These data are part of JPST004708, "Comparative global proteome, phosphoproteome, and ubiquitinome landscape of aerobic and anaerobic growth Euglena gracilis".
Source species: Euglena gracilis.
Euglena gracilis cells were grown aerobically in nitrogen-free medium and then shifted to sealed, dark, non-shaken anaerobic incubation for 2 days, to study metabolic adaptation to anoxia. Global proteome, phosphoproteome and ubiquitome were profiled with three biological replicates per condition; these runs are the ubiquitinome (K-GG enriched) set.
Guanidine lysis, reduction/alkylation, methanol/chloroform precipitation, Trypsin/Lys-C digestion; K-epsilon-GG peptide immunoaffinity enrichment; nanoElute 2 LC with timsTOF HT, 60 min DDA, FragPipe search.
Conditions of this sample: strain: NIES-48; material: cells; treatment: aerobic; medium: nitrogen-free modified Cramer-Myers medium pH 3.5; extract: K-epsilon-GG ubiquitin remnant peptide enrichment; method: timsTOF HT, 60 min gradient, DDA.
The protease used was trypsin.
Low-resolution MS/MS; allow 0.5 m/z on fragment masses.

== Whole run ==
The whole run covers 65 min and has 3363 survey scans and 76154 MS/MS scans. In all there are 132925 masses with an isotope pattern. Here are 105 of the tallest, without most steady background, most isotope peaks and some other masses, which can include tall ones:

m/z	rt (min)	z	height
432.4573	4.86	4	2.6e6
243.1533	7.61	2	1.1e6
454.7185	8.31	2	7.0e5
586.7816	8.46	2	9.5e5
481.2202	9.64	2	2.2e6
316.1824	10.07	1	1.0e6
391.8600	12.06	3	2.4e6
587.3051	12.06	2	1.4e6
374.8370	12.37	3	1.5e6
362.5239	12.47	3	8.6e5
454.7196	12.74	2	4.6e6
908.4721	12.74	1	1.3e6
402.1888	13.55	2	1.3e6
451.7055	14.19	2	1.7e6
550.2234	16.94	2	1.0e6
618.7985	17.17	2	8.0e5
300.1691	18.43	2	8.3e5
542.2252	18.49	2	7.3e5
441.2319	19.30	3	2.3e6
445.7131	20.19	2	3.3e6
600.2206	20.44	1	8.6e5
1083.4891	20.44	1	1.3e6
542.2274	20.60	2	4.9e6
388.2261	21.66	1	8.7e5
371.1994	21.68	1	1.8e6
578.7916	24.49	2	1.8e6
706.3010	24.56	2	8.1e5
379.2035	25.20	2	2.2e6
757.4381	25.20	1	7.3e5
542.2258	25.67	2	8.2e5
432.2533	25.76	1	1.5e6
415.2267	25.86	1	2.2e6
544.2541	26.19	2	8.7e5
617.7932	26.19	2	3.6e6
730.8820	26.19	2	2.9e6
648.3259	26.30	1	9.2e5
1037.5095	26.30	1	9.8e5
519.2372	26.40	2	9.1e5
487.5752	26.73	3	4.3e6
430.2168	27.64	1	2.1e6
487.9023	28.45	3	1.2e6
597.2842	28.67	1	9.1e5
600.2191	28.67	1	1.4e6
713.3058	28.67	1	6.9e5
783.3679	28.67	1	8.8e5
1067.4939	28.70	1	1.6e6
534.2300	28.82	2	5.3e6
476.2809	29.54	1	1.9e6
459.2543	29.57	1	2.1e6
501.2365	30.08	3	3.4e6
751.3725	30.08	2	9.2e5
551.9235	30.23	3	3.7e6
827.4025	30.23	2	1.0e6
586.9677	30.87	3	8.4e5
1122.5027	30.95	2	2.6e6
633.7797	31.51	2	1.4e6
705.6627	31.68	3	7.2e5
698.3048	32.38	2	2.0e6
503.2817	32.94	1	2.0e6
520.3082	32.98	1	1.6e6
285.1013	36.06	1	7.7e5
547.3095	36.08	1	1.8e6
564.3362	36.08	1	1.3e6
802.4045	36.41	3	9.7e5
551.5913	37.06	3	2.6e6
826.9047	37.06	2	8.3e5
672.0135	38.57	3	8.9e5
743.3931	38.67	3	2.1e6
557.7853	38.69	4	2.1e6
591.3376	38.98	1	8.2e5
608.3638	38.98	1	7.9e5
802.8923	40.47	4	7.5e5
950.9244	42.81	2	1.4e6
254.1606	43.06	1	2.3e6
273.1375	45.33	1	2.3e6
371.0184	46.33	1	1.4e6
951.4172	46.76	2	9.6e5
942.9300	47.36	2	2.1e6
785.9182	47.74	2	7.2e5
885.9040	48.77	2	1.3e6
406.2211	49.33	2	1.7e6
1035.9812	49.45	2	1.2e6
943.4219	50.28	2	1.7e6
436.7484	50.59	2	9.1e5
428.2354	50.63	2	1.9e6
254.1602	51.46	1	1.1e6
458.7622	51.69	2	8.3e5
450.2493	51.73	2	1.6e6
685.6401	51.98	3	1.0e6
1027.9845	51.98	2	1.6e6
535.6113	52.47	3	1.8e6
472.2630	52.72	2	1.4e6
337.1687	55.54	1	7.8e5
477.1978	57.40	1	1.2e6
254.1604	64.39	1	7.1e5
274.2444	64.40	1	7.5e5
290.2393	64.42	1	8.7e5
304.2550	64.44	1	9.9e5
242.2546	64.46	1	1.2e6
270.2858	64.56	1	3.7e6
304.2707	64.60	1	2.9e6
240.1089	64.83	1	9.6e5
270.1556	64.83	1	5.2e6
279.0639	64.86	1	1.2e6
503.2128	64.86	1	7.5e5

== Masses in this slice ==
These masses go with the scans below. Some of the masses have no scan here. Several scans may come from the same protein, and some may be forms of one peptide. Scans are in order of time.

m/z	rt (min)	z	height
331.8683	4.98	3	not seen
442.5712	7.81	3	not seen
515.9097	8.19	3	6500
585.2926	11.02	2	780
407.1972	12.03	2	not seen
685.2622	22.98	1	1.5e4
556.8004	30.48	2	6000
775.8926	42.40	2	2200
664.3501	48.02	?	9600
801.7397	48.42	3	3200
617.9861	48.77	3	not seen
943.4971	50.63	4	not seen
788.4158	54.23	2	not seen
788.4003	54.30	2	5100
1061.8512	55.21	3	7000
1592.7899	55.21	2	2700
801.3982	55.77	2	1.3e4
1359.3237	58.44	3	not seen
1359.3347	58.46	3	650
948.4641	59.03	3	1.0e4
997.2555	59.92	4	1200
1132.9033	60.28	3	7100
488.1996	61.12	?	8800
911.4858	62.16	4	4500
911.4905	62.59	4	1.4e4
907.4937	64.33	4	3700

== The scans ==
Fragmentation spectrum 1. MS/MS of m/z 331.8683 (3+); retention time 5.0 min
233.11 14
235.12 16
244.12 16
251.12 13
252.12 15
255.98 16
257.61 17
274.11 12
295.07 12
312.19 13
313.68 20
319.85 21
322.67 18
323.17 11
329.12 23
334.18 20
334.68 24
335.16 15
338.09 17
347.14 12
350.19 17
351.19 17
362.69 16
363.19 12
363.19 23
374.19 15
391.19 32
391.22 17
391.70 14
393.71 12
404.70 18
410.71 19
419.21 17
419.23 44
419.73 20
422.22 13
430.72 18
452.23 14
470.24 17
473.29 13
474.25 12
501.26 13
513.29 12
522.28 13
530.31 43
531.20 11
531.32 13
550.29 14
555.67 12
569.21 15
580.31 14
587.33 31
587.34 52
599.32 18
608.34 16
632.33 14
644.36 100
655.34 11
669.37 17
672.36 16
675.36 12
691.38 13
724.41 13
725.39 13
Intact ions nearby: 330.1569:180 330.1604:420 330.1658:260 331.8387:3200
Fragment matches: -
Call: no confident match

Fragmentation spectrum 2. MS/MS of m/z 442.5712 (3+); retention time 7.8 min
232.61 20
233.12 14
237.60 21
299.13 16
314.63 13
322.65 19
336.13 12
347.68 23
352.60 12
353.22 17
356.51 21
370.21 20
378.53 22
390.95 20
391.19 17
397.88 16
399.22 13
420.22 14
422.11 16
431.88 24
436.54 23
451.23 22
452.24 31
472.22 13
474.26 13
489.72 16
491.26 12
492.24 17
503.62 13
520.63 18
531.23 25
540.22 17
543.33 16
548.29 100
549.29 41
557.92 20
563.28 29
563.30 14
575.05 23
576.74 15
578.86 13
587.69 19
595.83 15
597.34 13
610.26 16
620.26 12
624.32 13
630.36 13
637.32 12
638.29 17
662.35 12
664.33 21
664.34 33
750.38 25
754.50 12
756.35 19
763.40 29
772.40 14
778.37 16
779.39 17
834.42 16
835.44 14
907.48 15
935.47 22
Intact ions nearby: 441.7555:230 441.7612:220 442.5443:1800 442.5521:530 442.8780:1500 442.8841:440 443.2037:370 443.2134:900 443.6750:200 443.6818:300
Fragment matches:
* 451.23 = y3
* 548.29 = y4
* 662.35 = y5
* 763.40 = y6
* 834.42 = y7
* 935.47 = y8
* 391.19 = b3
* 492.24 = b4
* 563.28 = b5
* 664.34 = b6
* 778.37 = b7
* 531.23 = y4-NH3
* 474.26 = b4-H2O
* 549.29 = y4 isotope
Call: RHPTATNPYIR
Confidence: confident, 98%

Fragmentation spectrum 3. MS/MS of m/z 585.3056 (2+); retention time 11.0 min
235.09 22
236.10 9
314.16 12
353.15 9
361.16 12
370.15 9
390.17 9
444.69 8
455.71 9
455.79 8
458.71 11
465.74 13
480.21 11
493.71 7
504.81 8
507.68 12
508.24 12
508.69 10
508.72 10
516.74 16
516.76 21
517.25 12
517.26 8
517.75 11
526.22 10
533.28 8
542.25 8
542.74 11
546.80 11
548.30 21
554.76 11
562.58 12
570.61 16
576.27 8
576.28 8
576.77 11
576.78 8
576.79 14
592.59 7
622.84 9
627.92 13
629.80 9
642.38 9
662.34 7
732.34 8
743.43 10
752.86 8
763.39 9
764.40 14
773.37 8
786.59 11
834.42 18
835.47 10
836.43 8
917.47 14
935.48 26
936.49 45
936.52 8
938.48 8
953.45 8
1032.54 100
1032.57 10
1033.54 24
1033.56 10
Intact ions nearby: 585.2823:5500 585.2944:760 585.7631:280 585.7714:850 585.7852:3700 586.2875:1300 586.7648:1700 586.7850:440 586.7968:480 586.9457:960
Against scan 2, the neutral mass is about 156.10 Da lighter. Shared peaks include scan 2's y4, y5, y6, y7 and y8. Moved by the same mass: that scan's b3 to 235.09 (b2 here), b6 to 508.24 (b5 here).
Fragment matches:
* 548.30 = y4
* 662.34 = y5
* 763.39 = y6
* 834.42 = y7
* 935.48 = y8
* 1032.54 = y9
* 516.76 = y9(2+)
* 235.09 = b2
* 508.24 = b5
* 917.47 = y8-H2O
* 576.27 = p-H2O(2+)
* 835.47 = y7 isotope
Call: HPTATNPYIR
Confidence: confident, 99%

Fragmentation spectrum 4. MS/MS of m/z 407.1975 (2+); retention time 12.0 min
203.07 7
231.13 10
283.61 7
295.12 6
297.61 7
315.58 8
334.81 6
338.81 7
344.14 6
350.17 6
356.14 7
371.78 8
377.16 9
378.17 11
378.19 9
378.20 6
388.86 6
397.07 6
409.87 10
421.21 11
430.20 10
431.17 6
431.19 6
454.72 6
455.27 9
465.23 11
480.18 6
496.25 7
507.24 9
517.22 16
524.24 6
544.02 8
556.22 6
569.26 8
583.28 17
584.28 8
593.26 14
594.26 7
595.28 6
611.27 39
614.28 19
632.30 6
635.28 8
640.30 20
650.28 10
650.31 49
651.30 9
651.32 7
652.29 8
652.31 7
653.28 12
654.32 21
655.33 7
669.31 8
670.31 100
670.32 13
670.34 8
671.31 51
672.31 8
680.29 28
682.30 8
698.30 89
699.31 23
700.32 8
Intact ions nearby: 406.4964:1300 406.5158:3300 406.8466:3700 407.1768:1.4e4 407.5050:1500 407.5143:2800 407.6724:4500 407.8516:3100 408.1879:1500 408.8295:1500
Fragment matches: -
Call: not identified

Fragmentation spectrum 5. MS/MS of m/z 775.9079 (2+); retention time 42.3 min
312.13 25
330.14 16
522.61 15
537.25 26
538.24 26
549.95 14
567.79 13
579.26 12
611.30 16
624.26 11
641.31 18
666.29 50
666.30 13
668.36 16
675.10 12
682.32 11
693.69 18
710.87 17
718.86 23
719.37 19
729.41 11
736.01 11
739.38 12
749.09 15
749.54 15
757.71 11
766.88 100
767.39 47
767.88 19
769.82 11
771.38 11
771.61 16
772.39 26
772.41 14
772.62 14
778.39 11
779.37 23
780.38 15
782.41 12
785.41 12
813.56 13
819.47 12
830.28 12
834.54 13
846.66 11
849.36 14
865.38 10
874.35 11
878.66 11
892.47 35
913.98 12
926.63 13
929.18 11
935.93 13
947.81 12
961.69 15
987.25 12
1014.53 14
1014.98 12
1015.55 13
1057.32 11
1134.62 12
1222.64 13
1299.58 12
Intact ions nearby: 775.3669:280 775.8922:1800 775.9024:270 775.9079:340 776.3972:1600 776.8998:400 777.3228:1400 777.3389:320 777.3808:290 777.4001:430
Fragment matches:
* 537.25 = y4
* 666.29 = y5
* 779.37 = y6
* 892.47 = y7
* 1134.62 = y8
* 567.79 = y8(2+)
* 611.30 = y9(2+)
* 330.14 = b3
* 772.39 = b6
* 1014.53 = b8
* 312.13 = b3-H2O
* 641.31 = b5-H2O
* 766.88 = p-H2O(2+)
* 780.38 = y6 isotope
Call: ESISK[+114.0429]IIEEFNK
Confidence: probable, 95%

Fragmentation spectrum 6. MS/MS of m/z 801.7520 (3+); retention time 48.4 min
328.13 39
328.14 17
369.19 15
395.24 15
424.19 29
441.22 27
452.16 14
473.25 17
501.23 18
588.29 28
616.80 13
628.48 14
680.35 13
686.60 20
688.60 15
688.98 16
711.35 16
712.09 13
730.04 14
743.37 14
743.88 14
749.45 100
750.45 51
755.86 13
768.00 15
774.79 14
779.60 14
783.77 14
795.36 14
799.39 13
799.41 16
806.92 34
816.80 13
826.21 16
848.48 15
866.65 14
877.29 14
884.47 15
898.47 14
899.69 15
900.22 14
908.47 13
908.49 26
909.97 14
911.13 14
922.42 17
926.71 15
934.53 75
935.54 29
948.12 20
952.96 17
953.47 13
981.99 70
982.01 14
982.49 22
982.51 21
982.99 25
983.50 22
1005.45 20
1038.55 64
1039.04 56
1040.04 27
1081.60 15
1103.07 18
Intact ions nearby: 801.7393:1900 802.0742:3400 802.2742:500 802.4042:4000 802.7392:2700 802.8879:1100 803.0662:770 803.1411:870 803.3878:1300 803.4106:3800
Fragment matches:
* 749.45 = y7
* 934.53 = y9
* 1081.60 = y10
* 680.35 = y12(2+)
* 908.49 = y17(2+)
* 981.99 = y18(2+)
* 1038.55 = y19(2+)
* 1103.07 = y20(2+)
* 328.13 = b4
* 441.22 = b5
* 588.29 = b6
* 424.19 = b5-NH3
* 750.45 = y7 isotope
* 935.54 = y9 isotope
Call: AGAQIFSAEGLNYFGQPALIHAK
Confidence: probable, 90%

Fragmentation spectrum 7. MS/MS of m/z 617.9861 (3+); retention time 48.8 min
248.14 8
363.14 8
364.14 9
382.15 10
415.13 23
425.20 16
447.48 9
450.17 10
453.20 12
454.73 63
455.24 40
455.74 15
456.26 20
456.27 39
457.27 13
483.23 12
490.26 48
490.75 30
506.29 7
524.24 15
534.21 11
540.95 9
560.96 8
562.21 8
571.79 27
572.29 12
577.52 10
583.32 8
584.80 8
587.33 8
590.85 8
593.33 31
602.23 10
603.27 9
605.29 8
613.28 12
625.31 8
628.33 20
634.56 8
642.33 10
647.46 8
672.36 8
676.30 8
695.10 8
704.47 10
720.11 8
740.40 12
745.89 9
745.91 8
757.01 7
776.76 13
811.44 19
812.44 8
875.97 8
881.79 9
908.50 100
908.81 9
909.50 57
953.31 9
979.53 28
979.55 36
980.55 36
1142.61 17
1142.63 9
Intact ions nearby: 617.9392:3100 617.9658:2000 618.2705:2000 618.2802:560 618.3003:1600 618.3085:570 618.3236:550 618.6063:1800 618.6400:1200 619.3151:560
Fragment matches:
* 456.27 = y4
* 593.33 = y5
* 740.40 = y6
* 811.44 = y7
* 908.50 = y8
* 454.73 = y8(2+)
* 979.55 = y9
* 490.26 = y9(2+)
* 1142.61 = y10
* 571.79 = y10(2+)
* 628.33 = y11(2+)
* 745.89 = y13(2+)
* 875.97 = y15(2+)
* 363.14 = b3
* 450.17 = b4
* 457.27 = y4 isotope
* 812.44 = y7 isotope
Call: TNFSFLYAPAFHPALR
Confidence: confident, 99%

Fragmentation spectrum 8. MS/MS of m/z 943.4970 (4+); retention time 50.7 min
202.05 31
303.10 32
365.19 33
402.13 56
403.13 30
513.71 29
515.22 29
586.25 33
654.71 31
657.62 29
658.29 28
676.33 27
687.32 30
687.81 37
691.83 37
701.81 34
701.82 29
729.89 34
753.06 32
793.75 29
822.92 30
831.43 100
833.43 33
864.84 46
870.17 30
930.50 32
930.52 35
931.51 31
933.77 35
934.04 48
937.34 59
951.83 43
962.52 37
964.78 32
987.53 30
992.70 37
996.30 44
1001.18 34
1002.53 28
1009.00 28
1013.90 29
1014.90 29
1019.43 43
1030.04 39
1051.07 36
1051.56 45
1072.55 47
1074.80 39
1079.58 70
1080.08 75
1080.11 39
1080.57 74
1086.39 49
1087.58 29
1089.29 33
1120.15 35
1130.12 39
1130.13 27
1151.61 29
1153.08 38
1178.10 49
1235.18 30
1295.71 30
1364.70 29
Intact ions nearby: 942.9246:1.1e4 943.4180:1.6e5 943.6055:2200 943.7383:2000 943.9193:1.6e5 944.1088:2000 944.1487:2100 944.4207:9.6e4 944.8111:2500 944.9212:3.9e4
Fragment matches:
* 831.43 = y6
* 930.52 = y7
* 822.92 = y13(2+)
* 987.53 = y16(2+)
* 1051.56 = y18(2+)
* 1080.08 = y19(2+)
* 1001.18 = y27(3+)
* 1086.39 = y30(3+)
* 202.05 = b2
* 402.13 = b4
* 515.22 = b5
* 586.25 = b6
* 701.82 = b14(2+)
* 864.84 = b18(2+)
* 1364.70 = b27(2+)
* 1013.90 = y17-H2O(2+) or y17-NH3(2+)
Call: NSAELAGKPDVDGFLVGGASLKPEFLDIVAAYK[+114.0429]HK
Confidence: probable, 85%
Close rivals: something unlisted - unlikely, 15%

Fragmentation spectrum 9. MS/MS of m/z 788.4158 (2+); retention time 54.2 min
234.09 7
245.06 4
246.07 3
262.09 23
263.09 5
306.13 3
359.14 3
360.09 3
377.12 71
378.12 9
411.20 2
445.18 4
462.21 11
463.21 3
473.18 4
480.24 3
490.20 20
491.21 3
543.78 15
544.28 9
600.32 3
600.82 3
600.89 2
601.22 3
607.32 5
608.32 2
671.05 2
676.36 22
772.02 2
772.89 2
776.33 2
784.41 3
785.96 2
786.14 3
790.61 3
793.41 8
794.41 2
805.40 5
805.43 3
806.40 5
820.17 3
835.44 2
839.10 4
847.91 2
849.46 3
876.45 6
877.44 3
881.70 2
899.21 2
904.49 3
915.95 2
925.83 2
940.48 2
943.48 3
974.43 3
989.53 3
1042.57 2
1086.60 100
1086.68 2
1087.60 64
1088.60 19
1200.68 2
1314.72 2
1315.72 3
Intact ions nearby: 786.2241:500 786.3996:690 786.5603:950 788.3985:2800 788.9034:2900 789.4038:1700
Fragment matches:
* 480.24 = y3
* 676.36 = y5
* 805.40 = y6
* 876.45 = y7
* 989.53 = y8
* 1086.60 = y9
* 543.78 = y9(2+)
* 600.32 = y10(2+)
* 1314.72 = y11
* 262.09 = b2
* 377.12 = b3
* 490.20 = b4
* 245.06 = b2-NH3
* 359.14 = b3-H2O
* 473.18 = b4-NH3
* 234.09 = a2
* 462.21 = a4 or y3-H2O
* 378.12 = b3 isotope
* 491.21 = b4 isotope
* 877.44 = y7 isotope
Call: NFDIPIAEPVWFK
Confidence: confident, 99%

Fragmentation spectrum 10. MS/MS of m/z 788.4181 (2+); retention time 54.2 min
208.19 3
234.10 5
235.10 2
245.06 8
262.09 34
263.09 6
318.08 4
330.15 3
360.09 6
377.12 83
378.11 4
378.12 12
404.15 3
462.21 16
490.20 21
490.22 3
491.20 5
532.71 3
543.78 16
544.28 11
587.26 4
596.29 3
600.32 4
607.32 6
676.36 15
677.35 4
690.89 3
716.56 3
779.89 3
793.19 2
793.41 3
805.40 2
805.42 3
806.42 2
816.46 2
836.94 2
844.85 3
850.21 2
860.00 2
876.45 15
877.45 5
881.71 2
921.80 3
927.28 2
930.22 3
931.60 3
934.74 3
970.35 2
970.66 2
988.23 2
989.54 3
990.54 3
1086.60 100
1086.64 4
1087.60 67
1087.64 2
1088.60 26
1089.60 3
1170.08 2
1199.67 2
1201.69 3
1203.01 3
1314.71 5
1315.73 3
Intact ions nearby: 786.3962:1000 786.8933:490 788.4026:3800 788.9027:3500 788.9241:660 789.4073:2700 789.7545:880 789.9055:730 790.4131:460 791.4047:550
The same precursor as scan 9 and at about the same time. Recurring here: scan 9's y5, y6, y7, y8, y9, y9(2+), y10(2+) and y11.
Fragment matches:
* 676.36 = y5
* 805.42 = y6
* 876.45 = y7
* 989.54 = y8
* 1086.60 = y9
* 543.78 = y9(2+)
* 1199.67 = y10
* 600.32 = y10(2+)
* 1314.71 = y11
* 262.09 = b2
* 377.12 = b3
* 490.20 = b4
* 587.26 = b5
* 245.06 = b2-NH3
* 360.09 = b3-NH3
* 234.10 = a2
* 462.21 = a4 or y3-H2O
* 378.11 = b3 isotope
* 677.35 = y5 isotope
* 877.45 = y7 isotope
* 1315.73 = y11 isotope
Call: NFDIPIAEPVWFK
Confidence: confident, 99%

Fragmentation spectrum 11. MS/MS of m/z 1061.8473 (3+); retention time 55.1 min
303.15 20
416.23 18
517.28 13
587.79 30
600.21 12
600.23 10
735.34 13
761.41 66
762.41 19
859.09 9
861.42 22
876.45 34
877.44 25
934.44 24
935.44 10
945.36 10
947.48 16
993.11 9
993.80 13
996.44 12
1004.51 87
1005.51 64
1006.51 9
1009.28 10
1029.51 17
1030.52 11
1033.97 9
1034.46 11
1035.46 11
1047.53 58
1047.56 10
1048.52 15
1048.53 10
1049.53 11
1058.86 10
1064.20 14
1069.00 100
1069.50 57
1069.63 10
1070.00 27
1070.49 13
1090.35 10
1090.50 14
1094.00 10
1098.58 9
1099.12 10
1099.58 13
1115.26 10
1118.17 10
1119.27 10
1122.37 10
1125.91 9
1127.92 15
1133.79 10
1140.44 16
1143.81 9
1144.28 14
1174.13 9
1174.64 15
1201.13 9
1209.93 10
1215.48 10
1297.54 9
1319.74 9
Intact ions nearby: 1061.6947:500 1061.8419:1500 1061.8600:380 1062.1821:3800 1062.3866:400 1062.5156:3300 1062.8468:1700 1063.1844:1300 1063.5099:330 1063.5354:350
Fragment matches:
* 303.15 = y2
* 416.23 = y3
* 517.28 = y4
* 761.41 = y6
* 876.45 = y7
* 947.48 = y8
* 1004.51 = y9
* 1174.64 = y11
* 587.79 = y11(2+)
* 1069.00 = y20(2+)
* 1047.53 = b10
* 1034.46 = b20(2+)
* 1090.50 = b21(2+)
* 1119.27 = b22(2+)
* 1099.58 = y10-H2O
* 1029.51 = b10-H2O
* 996.44 = b19-H2O(2+)
* 934.44 = b9 or y17(2+)
* 762.41 = y6 isotope
* 877.44 = y7 isotope
* 1030.52 = b10-H2O isotope
Call: SVPSYLTGELPGDYGWDTAGLGADPFTLQR
Confidence: probable, 90%

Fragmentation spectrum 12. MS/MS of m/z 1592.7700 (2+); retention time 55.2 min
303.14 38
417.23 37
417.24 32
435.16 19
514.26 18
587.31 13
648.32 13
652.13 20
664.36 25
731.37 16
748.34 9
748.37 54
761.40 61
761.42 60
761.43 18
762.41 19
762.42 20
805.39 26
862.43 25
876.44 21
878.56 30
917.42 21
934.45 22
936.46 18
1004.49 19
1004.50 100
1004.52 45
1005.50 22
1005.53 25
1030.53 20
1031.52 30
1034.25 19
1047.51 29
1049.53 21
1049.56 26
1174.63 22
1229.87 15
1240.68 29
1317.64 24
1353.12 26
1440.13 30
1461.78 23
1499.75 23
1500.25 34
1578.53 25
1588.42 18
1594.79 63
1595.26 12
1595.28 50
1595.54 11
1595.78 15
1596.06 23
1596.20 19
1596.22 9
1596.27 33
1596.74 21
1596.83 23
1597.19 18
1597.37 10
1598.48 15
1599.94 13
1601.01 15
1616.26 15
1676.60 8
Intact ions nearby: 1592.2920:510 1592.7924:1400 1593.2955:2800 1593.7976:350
Fragment matches:
* 303.14 = y2
* 664.36 = y5
* 761.40 = y6
* 876.44 = y7
* 1004.50 = y9
* 1174.63 = y11
* 1461.78 = y14
* 748.37 = b7
* 805.39 = b8
* 934.45 = b9
* 1047.51 = b10
* 917.42 = b9-NH3
* 1030.53 = b10-NH3
Call: SVPSYLTGELPGDYGWDTAGLGADPFTLQR via the M+1 peak
Confidence: probable, 90%

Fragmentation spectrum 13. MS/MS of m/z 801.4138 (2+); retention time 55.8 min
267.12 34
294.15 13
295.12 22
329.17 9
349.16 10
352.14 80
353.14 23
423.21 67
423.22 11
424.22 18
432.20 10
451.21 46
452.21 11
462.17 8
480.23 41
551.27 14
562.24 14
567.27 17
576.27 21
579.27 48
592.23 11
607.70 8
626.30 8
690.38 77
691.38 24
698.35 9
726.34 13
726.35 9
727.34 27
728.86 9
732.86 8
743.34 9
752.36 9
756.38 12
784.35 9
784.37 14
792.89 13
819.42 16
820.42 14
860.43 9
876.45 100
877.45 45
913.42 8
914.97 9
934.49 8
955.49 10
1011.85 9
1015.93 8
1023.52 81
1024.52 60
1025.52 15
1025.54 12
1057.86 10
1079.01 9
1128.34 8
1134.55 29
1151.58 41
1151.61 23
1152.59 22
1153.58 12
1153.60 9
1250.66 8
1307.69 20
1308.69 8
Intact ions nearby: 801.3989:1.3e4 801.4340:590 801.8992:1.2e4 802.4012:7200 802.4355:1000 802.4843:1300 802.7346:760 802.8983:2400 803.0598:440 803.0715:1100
Fragment matches:
* 294.15 = y2
* 480.23 = y3
* 690.38 = y5
* 819.42 = y6
* 876.45 = y7
* 1023.52 = y8
* 1151.58 = y9
* 1250.66 = y10
* 1307.69 = y11
* 295.12 = b2
* 352.14 = b3
* 451.21 = b4
* 579.27 = b5
* 726.34 = b6
* 462.17 = y3-H2O
* 1134.55 = y9-NH3
* 562.24 = b5-NH3
* 267.12 = a2
* 423.21 = a4
* 551.27 = a5
* 698.35 = a6
* 576.27 = y4-NH3 or y9(2+)
* 353.14 = b3 isotope
* 452.21 = b4 isotope
* 691.38 = y5 isotope
* 877.45 = y7 isotope
* 1024.52 = y8 isotope
Call: FFGVQFGEPIWFK
Confidence: confident, 99%

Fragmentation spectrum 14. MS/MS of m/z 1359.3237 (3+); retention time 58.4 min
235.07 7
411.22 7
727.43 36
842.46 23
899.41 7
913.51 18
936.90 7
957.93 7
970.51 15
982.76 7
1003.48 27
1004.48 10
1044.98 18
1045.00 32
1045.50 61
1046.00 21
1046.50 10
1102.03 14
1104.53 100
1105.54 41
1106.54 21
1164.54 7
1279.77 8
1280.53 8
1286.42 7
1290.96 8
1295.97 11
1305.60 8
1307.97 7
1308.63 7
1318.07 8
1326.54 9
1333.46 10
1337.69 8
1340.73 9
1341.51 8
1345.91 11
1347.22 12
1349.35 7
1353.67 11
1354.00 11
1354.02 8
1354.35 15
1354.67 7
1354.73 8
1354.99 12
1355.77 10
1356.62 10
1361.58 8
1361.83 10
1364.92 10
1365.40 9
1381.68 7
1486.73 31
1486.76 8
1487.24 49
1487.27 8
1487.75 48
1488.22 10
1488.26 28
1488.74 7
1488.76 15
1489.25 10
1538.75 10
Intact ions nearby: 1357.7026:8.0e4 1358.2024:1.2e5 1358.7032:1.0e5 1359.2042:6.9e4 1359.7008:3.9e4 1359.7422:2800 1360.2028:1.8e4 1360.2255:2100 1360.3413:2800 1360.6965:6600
Fragment matches:
* 727.43 = y6
* 842.46 = y7
* 913.51 = y8
* 970.51 = y9
* 1045.50 = y20(2+)
* 1102.03 = y21(2+)
* 1308.63 = y25(2+)
* 1486.73 = y28(2+)
* 1003.48 = b9
* 1104.53 = b10
* 1353.67 = p-H2O(3+)
* 1004.48 = b9 isotope
* 1105.54 = b10 isotope
Call: WLGPYSDALTPPYLNGELPGDYGWDSAGLGADPITLQR
Confidence: possible, 60%
Close rivals: something unlisted - possible, 40%

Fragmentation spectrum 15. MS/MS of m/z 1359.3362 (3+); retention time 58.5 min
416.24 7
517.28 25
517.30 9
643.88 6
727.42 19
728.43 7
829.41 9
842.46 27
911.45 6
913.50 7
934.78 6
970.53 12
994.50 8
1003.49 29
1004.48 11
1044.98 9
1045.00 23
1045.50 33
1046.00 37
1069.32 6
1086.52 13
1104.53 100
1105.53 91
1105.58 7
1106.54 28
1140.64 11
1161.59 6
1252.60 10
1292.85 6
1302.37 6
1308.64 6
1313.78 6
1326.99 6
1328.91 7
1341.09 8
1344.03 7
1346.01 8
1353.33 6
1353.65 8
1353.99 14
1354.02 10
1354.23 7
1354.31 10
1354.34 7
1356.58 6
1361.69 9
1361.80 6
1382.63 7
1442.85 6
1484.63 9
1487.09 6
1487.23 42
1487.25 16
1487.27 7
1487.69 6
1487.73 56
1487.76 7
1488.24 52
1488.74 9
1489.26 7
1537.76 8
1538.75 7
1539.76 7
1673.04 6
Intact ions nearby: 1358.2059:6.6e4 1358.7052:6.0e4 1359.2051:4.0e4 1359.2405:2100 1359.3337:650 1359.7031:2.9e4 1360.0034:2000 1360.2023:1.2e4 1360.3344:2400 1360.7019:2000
Fragment matches:
* 416.24 = y3
* 517.28 = y4
* 727.42 = y6
* 842.46 = y7
* 913.50 = y8
* 970.53 = y9
* 1140.64 = y11
* 829.41 = y16(2+)
* 1045.50 = y20(2+)
* 1308.64 = y25(2+)
* 1003.49 = b9
* 1104.53 = b10
* 994.50 = b18(2+)
* 1086.52 = b10-H2O
* 1488.24 = b28-H2O(2+)
* 1353.33 = p-H2O(3+)
* 728.43 = y6 isotope
* 1004.48 = b9 isotope
Call: WLGPYSDALTPPYLNGELPGDYGWDSAGLGADPITLQR
Confidence: probable, 90%

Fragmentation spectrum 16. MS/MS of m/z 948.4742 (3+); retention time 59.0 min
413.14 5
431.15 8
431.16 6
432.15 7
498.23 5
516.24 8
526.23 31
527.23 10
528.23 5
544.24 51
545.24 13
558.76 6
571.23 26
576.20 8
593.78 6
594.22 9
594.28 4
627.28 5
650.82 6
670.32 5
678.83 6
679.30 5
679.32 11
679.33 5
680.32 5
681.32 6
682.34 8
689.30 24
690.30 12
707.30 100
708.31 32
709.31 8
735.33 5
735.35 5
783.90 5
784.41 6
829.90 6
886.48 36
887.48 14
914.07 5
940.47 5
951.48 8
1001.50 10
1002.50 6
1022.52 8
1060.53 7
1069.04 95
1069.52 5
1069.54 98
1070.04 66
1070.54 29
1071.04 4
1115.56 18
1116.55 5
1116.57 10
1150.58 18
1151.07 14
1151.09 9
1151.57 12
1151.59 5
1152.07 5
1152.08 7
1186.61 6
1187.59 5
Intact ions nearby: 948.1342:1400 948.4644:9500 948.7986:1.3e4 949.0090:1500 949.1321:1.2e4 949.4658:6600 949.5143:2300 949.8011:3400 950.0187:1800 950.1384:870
Fragment matches:
* 886.48 = y8
* 1001.50 = y9
* 1115.56 = y10
* 1186.61 = y11
* 593.78 = y11(2+)
* 783.90 = y15(2+)
* 1069.54 = y21(2+)
* 1150.58 = y22(2+)
* 431.15 = b4
* 544.24 = b5
* 707.30 = b6
* 413.14 = b4-H2O
* 526.23 = b5-H2O
* 689.30 = b6-H2O
* 516.24 = a5
* 527.23 = b5-H2O isotope
* 545.24 = b5 isotope
* 690.30 = b6-H2O isotope
* 708.31 = b6 isotope
* 887.48 = y8 isotope
* 1002.50 = y9 isotope
* 1116.55 = y10 isotope
* 1187.59 = y11 isotope
Call: DLDSLYPGGPFDPLGLANDPDTLAELK
Confidence: probable, 90%

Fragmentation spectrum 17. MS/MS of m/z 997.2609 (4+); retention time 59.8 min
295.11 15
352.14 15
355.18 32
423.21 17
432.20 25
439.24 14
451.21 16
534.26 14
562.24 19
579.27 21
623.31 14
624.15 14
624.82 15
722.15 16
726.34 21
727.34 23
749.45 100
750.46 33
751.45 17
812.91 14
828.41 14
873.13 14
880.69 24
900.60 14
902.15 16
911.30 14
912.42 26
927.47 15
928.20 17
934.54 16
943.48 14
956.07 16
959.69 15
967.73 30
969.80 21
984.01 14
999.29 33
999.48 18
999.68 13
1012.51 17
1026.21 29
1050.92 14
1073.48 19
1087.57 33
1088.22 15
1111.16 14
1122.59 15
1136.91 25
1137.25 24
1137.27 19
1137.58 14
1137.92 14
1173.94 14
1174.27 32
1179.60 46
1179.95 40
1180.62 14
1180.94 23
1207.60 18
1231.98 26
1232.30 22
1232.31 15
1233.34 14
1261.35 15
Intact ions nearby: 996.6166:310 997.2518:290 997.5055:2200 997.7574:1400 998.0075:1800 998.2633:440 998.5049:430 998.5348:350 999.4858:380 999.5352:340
Relative to scan 13, the neutral mass is about 2384.20 Da heavier. Shared peaks include that scan's b2, b3, b4, b5 and b6.
Fragment matches:
* 355.18 = y3
* 749.45 = y7
* 439.24 = y8(2+)
* 934.54 = y9
* 1087.57 = y30(3+)
* 1136.91 = y31(3+)
* 1179.60 = y32(3+)
* 295.11 = b2
* 352.14 = b3
* 451.21 = b4
* 579.27 = b5
* 726.34 = b6
* 912.42 = b8
* 1122.59 = b10
* 956.07 = b17(2+)
* 1012.51 = b18(2+)
* 562.24 = b5-NH3
* 423.21 = a4
* 750.46 = y7 isotope
Call: FFGVQFGEPIWFKAGAQIFSAEGLNYFGQPALIHAK
Confidence: probable, 90%

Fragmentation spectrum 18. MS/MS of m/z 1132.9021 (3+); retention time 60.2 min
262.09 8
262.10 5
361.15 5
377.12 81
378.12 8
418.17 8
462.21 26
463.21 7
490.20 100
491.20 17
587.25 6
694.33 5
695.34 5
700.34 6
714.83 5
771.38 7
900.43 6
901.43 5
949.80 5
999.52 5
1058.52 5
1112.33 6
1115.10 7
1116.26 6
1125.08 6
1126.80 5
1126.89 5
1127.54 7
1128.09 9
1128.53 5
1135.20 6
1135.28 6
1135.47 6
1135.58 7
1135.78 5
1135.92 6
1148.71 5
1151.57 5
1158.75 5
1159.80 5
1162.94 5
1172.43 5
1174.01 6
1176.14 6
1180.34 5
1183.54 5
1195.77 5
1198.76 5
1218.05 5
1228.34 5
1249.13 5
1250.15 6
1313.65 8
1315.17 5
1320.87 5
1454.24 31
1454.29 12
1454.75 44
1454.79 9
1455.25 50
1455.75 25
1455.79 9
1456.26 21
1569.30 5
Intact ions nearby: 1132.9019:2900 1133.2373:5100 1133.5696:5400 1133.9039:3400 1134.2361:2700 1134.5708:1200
Compared with scan 10, this peptide measures about 1820.86 Da heavier. Shared peaks include that scan's b2, b3, b4 and b5. Shifted by that mass, divided by the ion's charge: scan 10's y9(2+) to 1454.24 (y27(2+) here).
Fragment matches:
* 361.15 = y3
* 418.17 = y4
* 694.33 = y6
* 1249.13 = y23(2+)
* 1313.65 = y24(2+)
* 1454.24 = y27(2+)
* 262.09 = b2
* 377.12 = b3
* 490.20 = b4
* 587.25 = b5
* 700.34 = b6
* 771.38 = b7
* 900.43 = b8
* 999.52 = b18(2+)
* 462.21 = a4 or y8(2+)
* 378.12 = b3 isotope
* 491.20 = b4 isotope
Call: NFDIPIAEPVWFKAGAQIFSEGGLDYLGDAR
Confidence: probable, 90%

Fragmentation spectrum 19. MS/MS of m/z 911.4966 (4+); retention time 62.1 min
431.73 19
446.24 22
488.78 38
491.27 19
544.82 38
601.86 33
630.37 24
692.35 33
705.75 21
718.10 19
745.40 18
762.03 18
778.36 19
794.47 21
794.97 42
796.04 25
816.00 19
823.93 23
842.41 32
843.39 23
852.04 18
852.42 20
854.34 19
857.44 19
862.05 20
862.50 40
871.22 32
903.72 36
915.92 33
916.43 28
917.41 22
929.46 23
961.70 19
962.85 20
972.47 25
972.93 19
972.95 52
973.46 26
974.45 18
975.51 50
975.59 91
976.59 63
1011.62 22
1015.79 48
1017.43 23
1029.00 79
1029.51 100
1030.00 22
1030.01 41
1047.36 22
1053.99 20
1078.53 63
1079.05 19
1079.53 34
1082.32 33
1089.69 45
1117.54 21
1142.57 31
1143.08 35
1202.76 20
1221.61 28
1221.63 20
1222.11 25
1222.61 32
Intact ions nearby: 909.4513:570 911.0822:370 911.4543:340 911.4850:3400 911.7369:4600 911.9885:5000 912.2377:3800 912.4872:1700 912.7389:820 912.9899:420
Fragment matches:
* 692.35 = y7
* 778.36 = y15(2+)
* 842.41 = y17(2+)
* 915.92 = y18(2+)
* 972.95 = y19(2+)
* 1029.51 = y20(2+)
* 1078.53 = y21(2+)
* 1142.57 = y22(2+)
* 1221.61 = y24(2+)
* 862.50 = b8
* 431.73 = b8(2+)
* 975.59 = b9
* 544.82 = b10(2+)
* 976.59 = b9 isotope
Call: LVHAQSILLILGTQVLLM[+15.9949]GAAEAYRTGN[+0.9840]GLGNFGK
Confidence: likely, 80%
Close rivals: something unlisted - unlikely, 20%

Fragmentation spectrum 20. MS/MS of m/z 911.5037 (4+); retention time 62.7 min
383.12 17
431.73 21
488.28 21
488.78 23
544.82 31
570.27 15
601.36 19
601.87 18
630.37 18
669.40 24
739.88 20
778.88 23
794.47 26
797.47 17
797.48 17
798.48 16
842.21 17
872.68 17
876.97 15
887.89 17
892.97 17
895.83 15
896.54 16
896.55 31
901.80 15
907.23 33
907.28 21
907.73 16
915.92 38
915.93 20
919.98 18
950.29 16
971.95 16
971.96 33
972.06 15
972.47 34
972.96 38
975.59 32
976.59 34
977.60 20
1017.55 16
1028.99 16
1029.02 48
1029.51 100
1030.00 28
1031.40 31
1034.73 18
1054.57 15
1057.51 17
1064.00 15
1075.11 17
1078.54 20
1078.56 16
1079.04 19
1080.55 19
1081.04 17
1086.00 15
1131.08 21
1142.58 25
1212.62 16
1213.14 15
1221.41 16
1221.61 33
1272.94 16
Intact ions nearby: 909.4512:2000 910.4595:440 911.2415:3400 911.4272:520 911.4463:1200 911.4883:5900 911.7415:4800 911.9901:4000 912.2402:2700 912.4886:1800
Fragment matches:
* 915.92 = y18(2+)
* 972.96 = y19(2+)
* 1029.51 = y20(2+)
* 1078.54 = y21(2+)
* 1142.58 = y22(2+)
* 1221.61 = y24(2+)
* 1075.11 = y31(3+)
* 431.73 = b8(2+)
* 975.59 = b9
* 488.28 = b9(2+)
* 544.82 = b10(2+)
* 601.36 = b11(2+)
Call: LVHAQSILLILGTQVLLM[+15.9949]GAAEAYRTGN[+0.9840]GLGNFGK
Confidence: likely, 70%
Close rivals: LVHAQSILLILGTQVLLM[+15.9949]GAAEAYRTGNGLGN[+0.9840]FGK - unlikely, 15%; something unlisted - unlikely, 15%
Same sequence; the site is what is uncertain.

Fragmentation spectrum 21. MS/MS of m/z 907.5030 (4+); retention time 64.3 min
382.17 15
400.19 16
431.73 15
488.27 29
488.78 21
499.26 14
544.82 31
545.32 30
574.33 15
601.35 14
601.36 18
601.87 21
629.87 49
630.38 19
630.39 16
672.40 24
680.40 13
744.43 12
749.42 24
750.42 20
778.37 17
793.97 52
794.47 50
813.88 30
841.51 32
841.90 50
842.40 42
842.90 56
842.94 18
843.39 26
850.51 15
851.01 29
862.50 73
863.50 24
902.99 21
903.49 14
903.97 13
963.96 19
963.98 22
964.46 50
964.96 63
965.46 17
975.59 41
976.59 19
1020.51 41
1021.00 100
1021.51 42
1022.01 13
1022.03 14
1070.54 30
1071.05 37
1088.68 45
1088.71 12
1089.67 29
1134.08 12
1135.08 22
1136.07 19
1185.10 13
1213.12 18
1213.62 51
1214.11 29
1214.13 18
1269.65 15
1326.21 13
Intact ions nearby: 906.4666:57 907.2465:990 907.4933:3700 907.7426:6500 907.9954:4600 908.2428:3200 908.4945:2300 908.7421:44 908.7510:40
Fragment matches:
* 778.37 = y15(2+)
* 813.88 = y16(2+)
* 842.90 = y17(2+)
* 964.96 = y19(2+)
* 1021.00 = y20(2+)
* 1185.10 = y23(2+)
* 1213.62 = y24(2+)
* 749.42 = b7
* 862.50 = b8
* 431.73 = b8(2+)
* 975.59 = b9
* 488.27 = b9(2+)
* 1088.68 = b10
* 544.82 = b10(2+)
* 601.36 = b11(2+)
* 629.87 = b12(2+)
* 680.40 = b13(2+)
* 744.43 = b14(2+)
* 793.97 = b15(2+)
* 850.51 = b16(2+)
* 1070.54 = y21(2+) or b10-H2O
* 863.50 = b8 isotope
* 976.59 = b9 isotope
Call: LVHAQSILLILGTQVLLMGAAEAYRTGN[+0.9840]GLGNFGK
Confidence: likely, 65%
Close rivals: LVHAQSILLILGTQVLLMGAAEAYRTGNGLGN[+0.9840]FGK - unlikely, 15%; LVHAQSILLILGTQVLLMGAAEAYRTGNGLGNFGK via the M+1 peak - unlikely, 10%
Deamidation and a 13C precursor both add about 1 Da.

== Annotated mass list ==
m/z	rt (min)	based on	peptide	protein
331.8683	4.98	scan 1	unknown	-
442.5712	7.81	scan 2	RHPTATNPYIR	60S large subunit ribosomal protein eL18 (A0A7L5NT31)
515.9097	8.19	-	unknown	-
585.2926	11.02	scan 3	HPTATNPYIR	60S large subunit ribosomal protein eL18 (A0A7L5NT31)
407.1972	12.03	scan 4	unknown	-
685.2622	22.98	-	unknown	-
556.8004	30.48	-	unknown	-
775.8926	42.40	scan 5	ESISK[+114.0429]IIEEFNK	Triosephosphate isomerase (Q6VEG6)
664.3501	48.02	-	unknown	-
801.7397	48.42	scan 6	AGAQIFSAEGLNYFGQPALIHAK	Chloroplast light-harvesting complex II protein Lhcbm5 (A4QPI2)
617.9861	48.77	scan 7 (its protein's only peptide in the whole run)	TNFSFLYAPAFHPALR	trpD (rests on one peptide)
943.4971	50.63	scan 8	NSAELAGKPDVDGFLVGGASLKPEFLDIVAAYK[+114.0429]HK	Triosephosphate isomerase (Q6VEG6)
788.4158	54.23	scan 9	NFDIPIAEPVWFK	Chloroplast light-harvesting complex II protein Lhcbm5 (A4QPI2)
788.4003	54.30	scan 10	NFDIPIAEPVWFK	Chloroplast light-harvesting complex II protein Lhcbm5 (A4QPI2)
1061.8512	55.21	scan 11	SVPSYLTGELPGDYGWDTAGLGADPFTLQR	Chloroplast light-harvesting complex II protein Lhcbm5 (A4QPI2)
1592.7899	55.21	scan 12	SVPSYLTGELPGDYGWDTAGLGADPFTLQR via the M+1 peak	Chloroplast light-harvesting complex II protein Lhcbm5 (A4QPI2)
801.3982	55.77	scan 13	FFGVQFGEPIWFK	Chloroplast light-harvesting complex II protein Lhcbm5 (A4QPI2)
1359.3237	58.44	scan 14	WLGPYSDALTPPYLNGELPGDYGWDSAGLGADPITLQR (uncertain)	Chloroplast light-harvesting complex II protein Lhcbm5 (A4QPI2), if the peptide is right
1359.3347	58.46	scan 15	WLGPYSDALTPPYLNGELPGDYGWDSAGLGADPITLQR	Chloroplast light-harvesting complex II protein Lhcbm5 (A4QPI2)
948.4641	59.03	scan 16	DLDSLYPGGPFDPLGLANDPDTLAELK	Chloroplast light-harvesting complex II protein Lhcbm5 (A4QPI2)
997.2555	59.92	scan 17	FFGVQFGEPIWFKAGAQIFSAEGLNYFGQPALIHAK	Chloroplast light-harvesting complex II protein Lhcbm5 (A4QPI2)
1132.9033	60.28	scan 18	NFDIPIAEPVWFKAGAQIFSEGGLDYLGDAR	Chloroplast light-harvesting complex II protein Lhcbm5 (A4QPI2)
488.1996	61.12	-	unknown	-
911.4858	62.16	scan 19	LVHAQSILLILGTQVLLM[+15.9949]GAAEAYRTGN[+0.9840]GLGNFGK (uncertain)	Chloroplast light-harvesting complex II protein Lhcbm5 (A4QPI2), if the peptide is right
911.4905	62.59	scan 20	LVHAQSILLILGTQVLLM[+15.9949]GAAEAYRTGN[+0.9840]GLGNFGK (site uncertain)	Chloroplast light-harvesting complex II protein Lhcbm5 (A4QPI2)
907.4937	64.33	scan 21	LVHAQSILLILGTQVLLMGAAEAYRTGN[+0.9840]GLGNFGK (uncertain)	Chloroplast light-harvesting complex II protein Lhcbm5 (A4QPI2)

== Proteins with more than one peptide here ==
- Scans 2 and 3: 2 peptides of 60S large subunit ribosomal protein eL18 (A0A7L5NT31, Euglena gracilis). These scans cover residues 15-25 of its 193 residues.
- Scans 5 and 8: 2 peptides of Triosephosphate isomerase (Q6VEG6, Euglena gracilis). These scans cover residues 18-29 and 221-255 of its 255 residues.
- Scans 6, 9, 10, 11, 12, 13, 15, 16, 17, 18, 20 and 21: 9 peptides of Chloroplast light-harvesting complex II protein Lhcbm5 (A4QPI2, Euglena gracilis). These scans cover residues 57-92, 233-270, 298-390 and 484-513 of its 695 residues. Scans 14 and 19 may belong here too.